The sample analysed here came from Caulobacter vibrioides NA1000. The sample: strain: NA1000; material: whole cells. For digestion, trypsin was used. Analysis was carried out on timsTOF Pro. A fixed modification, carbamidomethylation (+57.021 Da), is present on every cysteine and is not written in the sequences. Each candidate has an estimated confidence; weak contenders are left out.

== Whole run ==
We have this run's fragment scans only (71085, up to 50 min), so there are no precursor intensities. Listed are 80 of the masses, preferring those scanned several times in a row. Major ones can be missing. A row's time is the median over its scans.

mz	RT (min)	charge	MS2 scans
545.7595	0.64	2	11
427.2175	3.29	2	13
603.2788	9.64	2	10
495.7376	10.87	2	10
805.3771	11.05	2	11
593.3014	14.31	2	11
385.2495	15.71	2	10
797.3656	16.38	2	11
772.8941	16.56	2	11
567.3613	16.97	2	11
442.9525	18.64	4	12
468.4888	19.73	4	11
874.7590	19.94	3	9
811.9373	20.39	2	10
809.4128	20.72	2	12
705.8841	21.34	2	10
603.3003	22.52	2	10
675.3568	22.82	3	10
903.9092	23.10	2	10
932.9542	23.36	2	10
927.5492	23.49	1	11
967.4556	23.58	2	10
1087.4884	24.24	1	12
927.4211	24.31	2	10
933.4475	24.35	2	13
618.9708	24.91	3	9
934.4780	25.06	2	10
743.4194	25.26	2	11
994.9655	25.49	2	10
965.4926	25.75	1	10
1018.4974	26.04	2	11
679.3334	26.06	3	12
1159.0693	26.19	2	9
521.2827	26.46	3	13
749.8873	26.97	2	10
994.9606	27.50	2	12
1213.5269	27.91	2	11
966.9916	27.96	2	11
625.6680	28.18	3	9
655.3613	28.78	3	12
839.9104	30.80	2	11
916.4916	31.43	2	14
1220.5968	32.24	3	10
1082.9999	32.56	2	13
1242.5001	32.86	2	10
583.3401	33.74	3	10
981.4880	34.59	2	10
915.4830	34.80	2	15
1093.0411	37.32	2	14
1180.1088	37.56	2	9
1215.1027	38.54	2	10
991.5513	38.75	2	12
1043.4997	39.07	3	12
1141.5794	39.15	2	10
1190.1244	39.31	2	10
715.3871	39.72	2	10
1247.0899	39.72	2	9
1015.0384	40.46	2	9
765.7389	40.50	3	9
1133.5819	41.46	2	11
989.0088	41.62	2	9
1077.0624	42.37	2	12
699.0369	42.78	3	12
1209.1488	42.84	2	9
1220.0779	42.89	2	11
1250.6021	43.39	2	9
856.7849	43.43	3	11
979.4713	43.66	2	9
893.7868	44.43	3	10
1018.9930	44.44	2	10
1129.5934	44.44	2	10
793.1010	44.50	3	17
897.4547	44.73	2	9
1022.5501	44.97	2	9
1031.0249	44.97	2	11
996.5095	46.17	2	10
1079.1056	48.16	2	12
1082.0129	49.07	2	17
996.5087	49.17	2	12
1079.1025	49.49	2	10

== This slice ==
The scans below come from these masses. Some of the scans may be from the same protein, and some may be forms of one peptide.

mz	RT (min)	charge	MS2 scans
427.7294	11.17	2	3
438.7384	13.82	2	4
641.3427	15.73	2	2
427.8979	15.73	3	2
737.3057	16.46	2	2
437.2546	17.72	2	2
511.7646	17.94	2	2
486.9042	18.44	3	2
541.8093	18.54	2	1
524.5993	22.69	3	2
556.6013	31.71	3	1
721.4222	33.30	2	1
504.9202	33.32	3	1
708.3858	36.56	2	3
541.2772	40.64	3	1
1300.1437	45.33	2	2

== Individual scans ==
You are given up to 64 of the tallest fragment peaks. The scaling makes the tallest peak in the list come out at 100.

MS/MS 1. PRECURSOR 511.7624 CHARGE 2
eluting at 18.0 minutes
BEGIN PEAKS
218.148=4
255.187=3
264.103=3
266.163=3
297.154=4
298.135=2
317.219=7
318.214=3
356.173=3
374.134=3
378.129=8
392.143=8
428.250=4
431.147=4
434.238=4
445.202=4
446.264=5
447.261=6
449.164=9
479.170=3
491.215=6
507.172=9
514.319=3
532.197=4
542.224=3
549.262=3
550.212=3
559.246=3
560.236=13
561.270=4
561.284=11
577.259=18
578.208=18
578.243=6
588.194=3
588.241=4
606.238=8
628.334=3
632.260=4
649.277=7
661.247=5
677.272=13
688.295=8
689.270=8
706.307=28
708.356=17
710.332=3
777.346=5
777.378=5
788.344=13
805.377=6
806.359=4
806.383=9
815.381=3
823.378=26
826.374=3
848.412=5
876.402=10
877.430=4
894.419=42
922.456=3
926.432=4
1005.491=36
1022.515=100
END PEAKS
Matched peaks: y2 at 218.148 | y3 at 317.219 | y4 at 446.264 | y5 at 561.284 | y6 at 708.356 | y7 at 823.378 | y8 at 894.419 | b5 at 577.259 | b6 at 706.307 | b7 at 805.377 | b8 at 876.402 | y4-18 at 428.250 | y7-17 at 806.359 | b3-18 at 297.154 | b3-17 at 298.135 | b4-17 at 445.202 | b5-18 at 559.246 | b5-17 at 560.236 | b6-18 at 688.295 | b6-17 at 689.270 | b7-17 at 788.344 | a5 at 549.262 | a7 at 777.378 | a8 at 848.412 | parent at 1022.515 | internal FDE-18 at 374.134 | internal DFD at 378.129 | internal FDE at 392.143 | internal ADFD at 449.164 | internal FDEV at 491.215 | internal DFDE at 507.172
Peptide matches:
1. KADFDEVAK, near certain
Protein: Translation initiation factor IF-3 (infC, B8H312)

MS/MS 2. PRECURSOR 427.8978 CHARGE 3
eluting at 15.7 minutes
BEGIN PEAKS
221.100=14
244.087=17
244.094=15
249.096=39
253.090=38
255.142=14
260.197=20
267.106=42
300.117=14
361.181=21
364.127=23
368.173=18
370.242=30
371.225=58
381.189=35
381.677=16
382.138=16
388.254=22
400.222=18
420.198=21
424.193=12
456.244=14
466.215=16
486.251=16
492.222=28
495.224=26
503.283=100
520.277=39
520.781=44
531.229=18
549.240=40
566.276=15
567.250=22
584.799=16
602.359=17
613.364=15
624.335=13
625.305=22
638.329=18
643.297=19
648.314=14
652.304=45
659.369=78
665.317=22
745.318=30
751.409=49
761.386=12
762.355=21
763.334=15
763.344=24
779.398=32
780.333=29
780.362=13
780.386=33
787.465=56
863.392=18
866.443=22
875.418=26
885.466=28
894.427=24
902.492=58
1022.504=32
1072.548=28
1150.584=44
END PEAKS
Matched peaks: y2 at 260.197 | y3 at 388.254 | y4 at 503.283 | y5 at 602.359 | y6 at 659.369 | y7 at 787.465 | y8 at 902.492 | y9^2 at 520.277 | y10^2 at 584.799 | b4 at 495.224 | b7 at 779.398 | b8 at 894.427 | y3-18 at 370.242 | y3-17 at 371.225 | y4-17 at 486.251 | y8-17 at 885.466 | y10-18 at 1150.584 | b7-18 at 761.386 | a7 at 751.409 | internal HDK at 381.189 | internal VDQL at 456.244 | y9^2 M+1 at 520.781
Peptide matches:
1. LEHDKGVDQLK, near certain
Protein: GT1-family glycosyltransferase (CCNA_00469, A0A0H3C3T2)

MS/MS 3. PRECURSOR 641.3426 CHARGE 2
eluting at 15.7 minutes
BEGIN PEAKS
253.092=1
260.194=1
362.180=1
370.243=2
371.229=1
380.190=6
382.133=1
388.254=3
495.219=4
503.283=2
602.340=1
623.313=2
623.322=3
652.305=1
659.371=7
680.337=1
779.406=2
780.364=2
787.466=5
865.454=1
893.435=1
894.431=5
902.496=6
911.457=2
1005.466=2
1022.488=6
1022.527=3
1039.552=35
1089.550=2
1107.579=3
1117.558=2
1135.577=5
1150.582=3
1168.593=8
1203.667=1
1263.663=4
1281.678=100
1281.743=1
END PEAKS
Same neutral mass as scan 2, in a different charge state and at about the same time. Recurring here: that scan's b7, b8, y2, y3, y4, y6, y7 and y8.
Matched peaks: y2 at 260.194 | y3 at 388.254 | y4 at 503.283 | y6 at 659.371 | y7 at 787.466 | y8 at 902.496 | y9 at 1039.552 | y10 at 1168.593 | b3 at 380.190 | b4 at 495.219 | b5 at 623.313 | b6 at 680.337 | b7 at 779.406 | b8 at 894.431 | b9 at 1022.488 | b10 at 1135.577 | y3-18 at 370.243 | y3-17 at 371.229 | y9-17 at 1022.527 | y10-18 at 1150.582 | b3-18 at 362.180 | b9-17 at 1005.466 | b10-18 at 1117.558 | a10 at 1107.579 | parent at 1281.678 | internal HD at 253.092 | internal EHD at 382.133
Peptide matches:
1. LEHDKGVDQLK, near certain
Protein: GT1-family glycosyltransferase (CCNA_00469, A0A0H3C3T2)

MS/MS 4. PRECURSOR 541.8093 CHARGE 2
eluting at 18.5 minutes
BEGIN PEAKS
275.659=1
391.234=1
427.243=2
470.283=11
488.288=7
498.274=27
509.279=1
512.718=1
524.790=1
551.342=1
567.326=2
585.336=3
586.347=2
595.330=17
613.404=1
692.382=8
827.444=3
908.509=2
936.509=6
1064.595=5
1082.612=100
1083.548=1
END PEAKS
Matched peaks: y3 at 391.234 | y4 at 488.288 | y5 at 585.336 | y8 at 827.444 | b4 at 427.243 | b5 at 498.274 | b6 at 595.330 | b7 at 692.382 | b9 at 936.509 | a5 at 470.283 | a9 at 908.509 | parent at 1082.612
Peptide matches:
1. VRGNAPPPFK, near certain
Protein: GT1-family glycosyltransferase (CCNA_00469, A0A0H3C3T2)

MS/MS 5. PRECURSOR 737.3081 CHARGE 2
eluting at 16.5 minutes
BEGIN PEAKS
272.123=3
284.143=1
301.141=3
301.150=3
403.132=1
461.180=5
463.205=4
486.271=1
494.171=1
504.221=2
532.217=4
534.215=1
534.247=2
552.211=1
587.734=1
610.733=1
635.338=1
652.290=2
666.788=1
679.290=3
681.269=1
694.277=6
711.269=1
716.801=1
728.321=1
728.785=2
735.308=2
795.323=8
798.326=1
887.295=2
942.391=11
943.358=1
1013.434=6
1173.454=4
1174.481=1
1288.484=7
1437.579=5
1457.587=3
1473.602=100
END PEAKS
Matched peaks: y3 at 463.205 | y4 at 534.247 | y5 at 694.277 | y6 at 795.323 | y7 at 942.391 | y8 at 1013.434 | y9 at 1173.454 | y10 at 1288.484 | b3 at 301.150 | b4 at 461.180 | b5 at 532.217 | b6 at 679.290 | a5 at 504.221 | parent-17^2 at 728.785 | parent at 1473.602 | internal DCAF at 494.171
Peptide matches:
1. GKDCAFTCAQCR, near certain
Protein: GT1-family glycosyltransferase (CCNA_00469, A0A0H3C3T2)

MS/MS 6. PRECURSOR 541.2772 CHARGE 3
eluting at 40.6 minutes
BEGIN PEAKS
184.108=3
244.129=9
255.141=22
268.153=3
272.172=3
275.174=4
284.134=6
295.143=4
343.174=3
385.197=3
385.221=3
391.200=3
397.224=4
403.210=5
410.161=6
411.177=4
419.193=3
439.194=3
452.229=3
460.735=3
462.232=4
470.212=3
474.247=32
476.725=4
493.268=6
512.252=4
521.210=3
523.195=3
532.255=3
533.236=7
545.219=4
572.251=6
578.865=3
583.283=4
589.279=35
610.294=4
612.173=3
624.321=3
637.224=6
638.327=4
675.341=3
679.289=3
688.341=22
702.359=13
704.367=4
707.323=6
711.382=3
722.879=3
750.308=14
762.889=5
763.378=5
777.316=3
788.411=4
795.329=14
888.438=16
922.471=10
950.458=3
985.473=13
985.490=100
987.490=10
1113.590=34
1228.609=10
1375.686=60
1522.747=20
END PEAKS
Matched peaks: no ion series assigned
Peptide matches: not identified

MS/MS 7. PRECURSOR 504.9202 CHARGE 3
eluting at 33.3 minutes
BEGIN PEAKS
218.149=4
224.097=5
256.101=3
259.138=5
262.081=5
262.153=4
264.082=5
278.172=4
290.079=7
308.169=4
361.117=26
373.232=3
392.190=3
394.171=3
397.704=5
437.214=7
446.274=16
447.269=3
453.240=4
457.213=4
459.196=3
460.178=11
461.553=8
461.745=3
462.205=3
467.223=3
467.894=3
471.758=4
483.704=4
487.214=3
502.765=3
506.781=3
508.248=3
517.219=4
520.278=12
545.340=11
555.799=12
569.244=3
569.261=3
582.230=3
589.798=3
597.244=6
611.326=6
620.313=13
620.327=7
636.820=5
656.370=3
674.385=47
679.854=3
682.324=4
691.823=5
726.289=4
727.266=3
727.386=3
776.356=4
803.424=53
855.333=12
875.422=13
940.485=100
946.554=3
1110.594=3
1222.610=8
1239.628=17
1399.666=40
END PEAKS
Matched peaks: y4 at 446.274 | y5 at 545.340 | y6 at 674.385 | y7 at 803.424 | y8 at 940.485 | y9^2 at 520.278 | y10 at 1110.594 | y10^2 at 555.799 | y11 at 1239.628 | y11^2 at 620.327 | y12 at 1399.666 | y12^3 at 467.223 | y2-17 at 259.138 | y6-18 at 656.370 | y8-18^2 at 461.745 | y11-17 at 1222.610 | y12-17^2 at 691.823 | internal CE at 290.079 | internal AVH at 308.169 | internal CEA at 361.117 | internal EAVH at 437.214
Peptide matches:
1. LCEAVHEEVGLTR, near certain
Protein: Integration host factor subunit alpha (ihfA, B8H546)

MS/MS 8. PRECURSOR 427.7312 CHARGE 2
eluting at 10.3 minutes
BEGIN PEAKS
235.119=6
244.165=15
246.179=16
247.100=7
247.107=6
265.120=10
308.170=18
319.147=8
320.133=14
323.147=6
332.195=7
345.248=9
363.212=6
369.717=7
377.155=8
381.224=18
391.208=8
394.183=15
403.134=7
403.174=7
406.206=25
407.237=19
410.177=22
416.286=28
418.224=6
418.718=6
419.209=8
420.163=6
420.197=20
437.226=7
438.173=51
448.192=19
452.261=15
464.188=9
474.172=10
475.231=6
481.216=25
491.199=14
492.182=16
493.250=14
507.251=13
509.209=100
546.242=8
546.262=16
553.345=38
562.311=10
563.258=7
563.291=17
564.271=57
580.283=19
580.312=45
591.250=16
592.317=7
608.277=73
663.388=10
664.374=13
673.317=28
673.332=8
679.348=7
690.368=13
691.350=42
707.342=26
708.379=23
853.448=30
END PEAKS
Matched peaks: no ion series assigned
Peptide matches: no reliable match
Part of the spectrum fits: DGQHAVVK/2 at m/z 427.23, with y2 at 246.179 | y3 at 345.248 | y4 at 416.286 | b4 at 438.173 | b5 at 509.209 | y5 at 553.345 | b6 at 608.277

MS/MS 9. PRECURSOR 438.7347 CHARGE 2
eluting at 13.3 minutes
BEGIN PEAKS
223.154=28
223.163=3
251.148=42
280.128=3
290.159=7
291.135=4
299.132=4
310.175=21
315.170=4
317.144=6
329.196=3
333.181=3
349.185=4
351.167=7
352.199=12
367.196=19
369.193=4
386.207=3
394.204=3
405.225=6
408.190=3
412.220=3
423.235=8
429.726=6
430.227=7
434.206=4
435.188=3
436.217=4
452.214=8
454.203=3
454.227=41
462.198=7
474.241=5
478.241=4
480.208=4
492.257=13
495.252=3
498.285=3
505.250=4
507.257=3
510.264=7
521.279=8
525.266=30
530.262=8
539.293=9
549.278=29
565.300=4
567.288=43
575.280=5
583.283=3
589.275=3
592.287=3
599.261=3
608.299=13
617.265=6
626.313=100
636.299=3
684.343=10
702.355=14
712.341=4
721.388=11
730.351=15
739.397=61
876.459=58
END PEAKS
Matched peaks: y2 at 310.175 | y3 at 367.196 | y4 at 454.227 | y5 at 525.266 | y6 at 626.313 | y7 at 739.397 | b2 at 251.148 | b3 at 352.199 | b4 at 423.235 | b5 at 510.264 | b6 at 567.288 | b7 at 730.351 | y3-18 at 349.185 | y4-18 at 436.217 | y5-18 at 507.257 | y6-18 at 608.299 | y7-18 at 721.388 | b4-18 at 405.225 | b5-18 at 492.257 | b6-18 at 549.278 | b7-18 at 712.341 | a2 at 223.154 | a6 at 539.293 | a7 at 702.355 | parent-18^2 at 429.726 | parent at 876.459 | internal TASG at 317.144
Peptide matches:
1. HLTASGYK, near certain
Protein: GT1-family glycosyltransferase (CCNA_00469, A0A0H3C3T2)

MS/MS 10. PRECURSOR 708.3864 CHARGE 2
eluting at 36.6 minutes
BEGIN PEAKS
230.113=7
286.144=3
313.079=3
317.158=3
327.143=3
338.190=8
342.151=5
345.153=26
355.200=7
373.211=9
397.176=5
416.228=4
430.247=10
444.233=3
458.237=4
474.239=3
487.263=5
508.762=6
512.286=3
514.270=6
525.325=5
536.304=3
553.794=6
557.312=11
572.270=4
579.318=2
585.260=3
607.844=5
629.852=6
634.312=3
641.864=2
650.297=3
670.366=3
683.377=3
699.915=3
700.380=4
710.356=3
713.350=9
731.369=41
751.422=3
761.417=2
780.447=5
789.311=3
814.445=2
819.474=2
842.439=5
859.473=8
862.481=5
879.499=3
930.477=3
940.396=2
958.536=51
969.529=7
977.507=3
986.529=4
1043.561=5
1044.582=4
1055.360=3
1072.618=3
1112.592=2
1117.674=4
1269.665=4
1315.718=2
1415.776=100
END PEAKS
Matched peaks: y3 at 373.211 | y5 at 634.312 | y6 at 731.369 | y7 at 859.473 | y8 at 958.536 | y9^2 at 536.304 | b3 at 345.153 | b4 at 458.237 | b5 at 557.312 | b9 at 1043.561 | b11 at 1269.665 | y3-18 at 355.200 | y6-18 at 713.350 | y7-17 at 842.439 | b3-18 at 327.143 | a3 at 317.158 | internal KPFN at 487.263 | internal PFNPE at 585.260
Peptide matches:
1. TGWIVKPFNPEK, near certain
Protein: Chemotaxis receiver domain protein cheYI (cheYI, A0A0H3C4N9)

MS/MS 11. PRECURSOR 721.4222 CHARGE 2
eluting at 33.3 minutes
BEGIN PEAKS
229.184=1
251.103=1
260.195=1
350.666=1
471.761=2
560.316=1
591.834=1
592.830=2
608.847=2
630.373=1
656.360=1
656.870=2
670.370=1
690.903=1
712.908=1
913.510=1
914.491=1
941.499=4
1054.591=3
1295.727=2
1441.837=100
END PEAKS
Matched peaks: y2 at 260.195 | y5 at 630.373 | b8 at 941.499 | b9 at 1054.591 | b10^2 at 591.834 | b11 at 1295.727 | y11-17^2 at 656.360 | a8 at 913.510 | parent-17^2 at 712.908 | parent at 1441.837
Peptide matches:
1. ILNTVRDELQLK, very likely
Protein: GT1-family glycosyltransferase (CCNA_00469, A0A0H3C3T2)

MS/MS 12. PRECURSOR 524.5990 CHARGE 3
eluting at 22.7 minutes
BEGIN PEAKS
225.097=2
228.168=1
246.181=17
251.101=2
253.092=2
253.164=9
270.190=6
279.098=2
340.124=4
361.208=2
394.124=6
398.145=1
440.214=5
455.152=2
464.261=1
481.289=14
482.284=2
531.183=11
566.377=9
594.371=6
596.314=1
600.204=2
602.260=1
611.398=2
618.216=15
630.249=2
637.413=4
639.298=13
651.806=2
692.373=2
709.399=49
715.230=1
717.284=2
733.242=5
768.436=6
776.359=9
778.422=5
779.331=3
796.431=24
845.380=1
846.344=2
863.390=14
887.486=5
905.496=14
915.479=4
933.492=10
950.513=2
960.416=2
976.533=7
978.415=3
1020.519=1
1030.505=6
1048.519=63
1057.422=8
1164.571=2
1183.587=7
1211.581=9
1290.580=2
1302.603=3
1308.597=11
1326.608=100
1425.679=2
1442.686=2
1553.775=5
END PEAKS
Matched peaks: y2 at 246.181 | y3 at 361.208 | y5 at 639.298 | y6 at 776.359 | y7 at 863.390 | y8 at 978.415 | y11 at 1302.603 | y11^2 at 651.806 | b2 at 270.190 | b4 at 481.289 | b5 at 594.371 | b6 at 709.399 | b7 at 796.431 | b8 at 933.492 | b9 at 1048.519 | b10 at 1211.581 | b11 at 1326.608 | b12 at 1425.679 | y7-18 at 845.380 | b2-17 at 253.164 | b4-17 at 464.261 | b6-17 at 692.373 | b7-18 at 778.422 | b8-18 at 915.479 | b9-18 at 1030.505 | b11-18 at 1308.597 | a5 at 566.377 | a7 at 768.436 | a8 at 905.496 | a9 at 1020.519 | a10 at 1183.587 | internal SH at 225.097 | internal DY-28 at 251.101 | internal HD at 253.092 | internal DY at 279.098 | internal DSH at 340.124 | internal DYD at 394.124 | internal PNID at 440.214 | internal DSHD at 455.152 | internal HDYD at 531.183
Peptide matches:
1. LRPNIDSHDYDVK, near certain
Protein: Translation initiation factor IF-3 (infC, B8H312)

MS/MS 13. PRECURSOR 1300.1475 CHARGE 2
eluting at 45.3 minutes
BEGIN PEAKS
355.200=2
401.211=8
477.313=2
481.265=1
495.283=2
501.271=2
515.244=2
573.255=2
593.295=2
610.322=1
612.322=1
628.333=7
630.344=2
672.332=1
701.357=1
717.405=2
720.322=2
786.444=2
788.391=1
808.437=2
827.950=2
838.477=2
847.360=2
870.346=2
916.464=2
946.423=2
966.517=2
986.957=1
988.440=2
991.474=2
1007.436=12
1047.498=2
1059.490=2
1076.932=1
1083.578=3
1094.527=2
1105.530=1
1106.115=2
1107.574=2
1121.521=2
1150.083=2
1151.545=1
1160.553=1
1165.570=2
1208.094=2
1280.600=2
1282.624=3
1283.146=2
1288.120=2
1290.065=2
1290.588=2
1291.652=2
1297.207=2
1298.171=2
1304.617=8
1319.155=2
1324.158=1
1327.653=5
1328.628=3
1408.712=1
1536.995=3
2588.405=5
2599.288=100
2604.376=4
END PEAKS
Matched peaks: y3 at 401.211 | y5 at 573.255 | y6 at 720.322 | y9 at 1007.436 | y21^2 at 1151.545 | y22^2 at 1208.094 | b6 at 628.333 | b8 at 838.477 | b9 at 966.517 | b13 at 1408.712 | b6-18 at 610.322 | parent-17^2 at 1291.652
Peptide matches:
1. ALLDSQPLQVEDVALETGFGDPER, very likely
Protein: AraC-family transcriptional regulator (CCNA_03054, A0A0H3CC52)

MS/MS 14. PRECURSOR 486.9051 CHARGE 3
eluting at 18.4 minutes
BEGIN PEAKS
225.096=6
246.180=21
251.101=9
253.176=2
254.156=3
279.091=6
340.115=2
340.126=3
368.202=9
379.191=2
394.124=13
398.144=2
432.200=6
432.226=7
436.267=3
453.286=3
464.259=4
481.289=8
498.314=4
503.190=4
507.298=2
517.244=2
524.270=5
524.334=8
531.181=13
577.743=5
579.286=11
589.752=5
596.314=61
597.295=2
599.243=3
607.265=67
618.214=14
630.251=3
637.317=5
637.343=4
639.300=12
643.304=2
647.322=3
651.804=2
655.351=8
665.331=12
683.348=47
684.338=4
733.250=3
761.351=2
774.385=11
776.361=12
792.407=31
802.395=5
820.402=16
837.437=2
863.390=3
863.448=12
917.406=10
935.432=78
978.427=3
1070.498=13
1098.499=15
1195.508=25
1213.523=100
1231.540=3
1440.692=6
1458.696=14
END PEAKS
Against scan 12, this peptide measures about 113.08 Da lighter. The peaks in common include scan 12's y2, y5, y6, y7, y8 and y11^2. Shifted by that mass: scan 12's b4 to 368.202 (b3 here), b5 to 481.289 (b4 here), b6 to 596.314 (b5 here), b7 to 683.348 (b6 here), b8 to 820.402 (b7 here).
Matched peaks: y2 at 246.180 | y4 at 524.270 | y5 at 639.300 | y6 at 776.361 | y7 at 863.390 | y7^2 at 432.200 | y8 at 978.427 | y11^2 at 651.804 | b2 at 254.156 | b3 at 368.202 | b4 at 481.289 | b5 at 596.314 | b6 at 683.348 | b7 at 820.402 | b8 at 935.432 | b9 at 1098.499 | b10 at 1213.523 | b10^2 at 607.265 | b4-17 at 464.259 | b5-17 at 579.286 | b6-18 at 665.331 | b7-18 at 802.395 | b8-18 at 917.406 | b10-18 at 1195.508 | a6 at 655.351 | a7 at 792.407 | a9 at 1070.498 | parent at 1458.696 | internal DSH at 340.126 | internal DYD at 394.124 | internal SHDY at 503.190 | internal HDYD at 531.181
Peptide matches:
1. RPNIDSHDYDVK, near certain
Protein: Translation initiation factor IF-3 (infC, B8H312)

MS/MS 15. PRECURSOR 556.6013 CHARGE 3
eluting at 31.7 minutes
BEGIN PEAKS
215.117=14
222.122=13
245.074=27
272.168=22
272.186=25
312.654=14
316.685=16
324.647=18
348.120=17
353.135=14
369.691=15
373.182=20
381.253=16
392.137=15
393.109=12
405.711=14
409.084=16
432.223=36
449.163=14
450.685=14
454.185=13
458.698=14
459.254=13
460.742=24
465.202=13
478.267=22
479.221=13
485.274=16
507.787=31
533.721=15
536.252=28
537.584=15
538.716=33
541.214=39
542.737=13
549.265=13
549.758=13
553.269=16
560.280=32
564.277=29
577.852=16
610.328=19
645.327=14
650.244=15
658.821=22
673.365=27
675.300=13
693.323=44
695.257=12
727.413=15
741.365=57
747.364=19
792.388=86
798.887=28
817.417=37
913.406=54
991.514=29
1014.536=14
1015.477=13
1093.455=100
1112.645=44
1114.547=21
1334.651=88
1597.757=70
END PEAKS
Matched peaks: y2 at 272.168 | y4 at 564.277 | y5 at 693.323 | y6 at 792.388 | y7^2 at 460.742 | y8 at 991.514 | y10^2 at 610.328 | y11 at 1334.651 | y12^2 at 741.365 | y13^2 at 798.887 | b4 at 449.163 | y5-18 at 675.300 | y11-18^2 at 658.821
Peptide matches:
1. ADFDEVAKVEYEPR, near certain
Protein: Translation initiation factor IF-3 (infC, B8H312)

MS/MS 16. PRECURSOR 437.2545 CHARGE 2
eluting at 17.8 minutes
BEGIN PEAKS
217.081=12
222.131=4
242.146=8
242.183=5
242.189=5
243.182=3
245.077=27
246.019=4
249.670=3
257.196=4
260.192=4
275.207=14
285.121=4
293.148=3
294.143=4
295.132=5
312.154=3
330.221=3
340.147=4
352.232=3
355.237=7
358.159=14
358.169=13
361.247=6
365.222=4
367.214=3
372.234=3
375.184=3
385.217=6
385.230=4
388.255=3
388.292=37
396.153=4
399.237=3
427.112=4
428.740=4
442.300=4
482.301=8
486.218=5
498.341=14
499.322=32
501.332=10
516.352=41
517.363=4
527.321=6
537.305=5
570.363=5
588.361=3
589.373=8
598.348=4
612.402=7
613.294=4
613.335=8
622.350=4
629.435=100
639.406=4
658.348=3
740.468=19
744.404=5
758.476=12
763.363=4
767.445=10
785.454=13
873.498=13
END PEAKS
Matched peaks: y2 at 275.207 | y3 at 388.292 | y4 at 516.352 | y5 at 629.435 | y6 at 758.476 | b2 at 245.077 | b3 at 358.159 | b4 at 486.218 | y2-18 at 257.196 | y4-18 at 498.341 | y4-17 at 499.322 | y5-17 at 612.402 | y6-18 at 740.468 | b3-18 at 340.147 | a2 at 217.081 | parent-17^2 at 428.740 | parent at 873.498
Peptide matches:
1. DELQLKK, near certain
Protein: GT1-family glycosyltransferase (CCNA_00469, A0A0H3C3T2)

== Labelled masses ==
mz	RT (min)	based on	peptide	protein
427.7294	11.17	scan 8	no label	-
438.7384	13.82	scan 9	HLTASGYK	GT1-family glycosyltransferase (A0A0H3C3T2)
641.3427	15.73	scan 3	LEHDKGVDQLK	GT1-family glycosyltransferase (A0A0H3C3T2)
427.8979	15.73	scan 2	LEHDKGVDQLK	GT1-family glycosyltransferase (A0A0H3C3T2)
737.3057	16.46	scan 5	GKDCAFTCAQCR	GT1-family glycosyltransferase (A0A0H3C3T2)
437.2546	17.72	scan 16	DELQLKK	GT1-family glycosyltransferase (A0A0H3C3T2)
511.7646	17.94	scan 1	KADFDEVAK	infC
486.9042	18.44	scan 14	RPNIDSHDYDVK	infC
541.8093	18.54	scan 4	VRGNAPPPFK	GT1-family glycosyltransferase (A0A0H3C3T2)
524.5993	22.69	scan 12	LRPNIDSHDYDVK	infC
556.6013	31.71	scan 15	ADFDEVAKVEYEPR	infC
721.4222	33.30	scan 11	ILNTVRDELQLK	GT1-family glycosyltransferase (A0A0H3C3T2)
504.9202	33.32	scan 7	LCEAVHEEVGLTR	ihfA
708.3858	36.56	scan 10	TGWIVKPFNPEK	cheYI
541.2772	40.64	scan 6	no label	-
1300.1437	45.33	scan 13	ALLDSQPLQVEDVALETGFGDPER	AraC-family transcriptional regulator (A0A0H3CC52)

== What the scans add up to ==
- Scans 1, 12, 14 and 15: 4 peptides of Translation initiation factor IF-3 (infC, B8H312). These scans cover residues 95-107 and 146-160 of its 173 residues.
- Scans 2, 3, 4, 5, 9, 11 and 16: 6 peptides of GT1-family glycosyltransferase (CCNA_00469, A0A0H3C3T2). These scans cover residues 28-35, 151-162, 187-199, 217-226 and 233-243 of its 407 residues.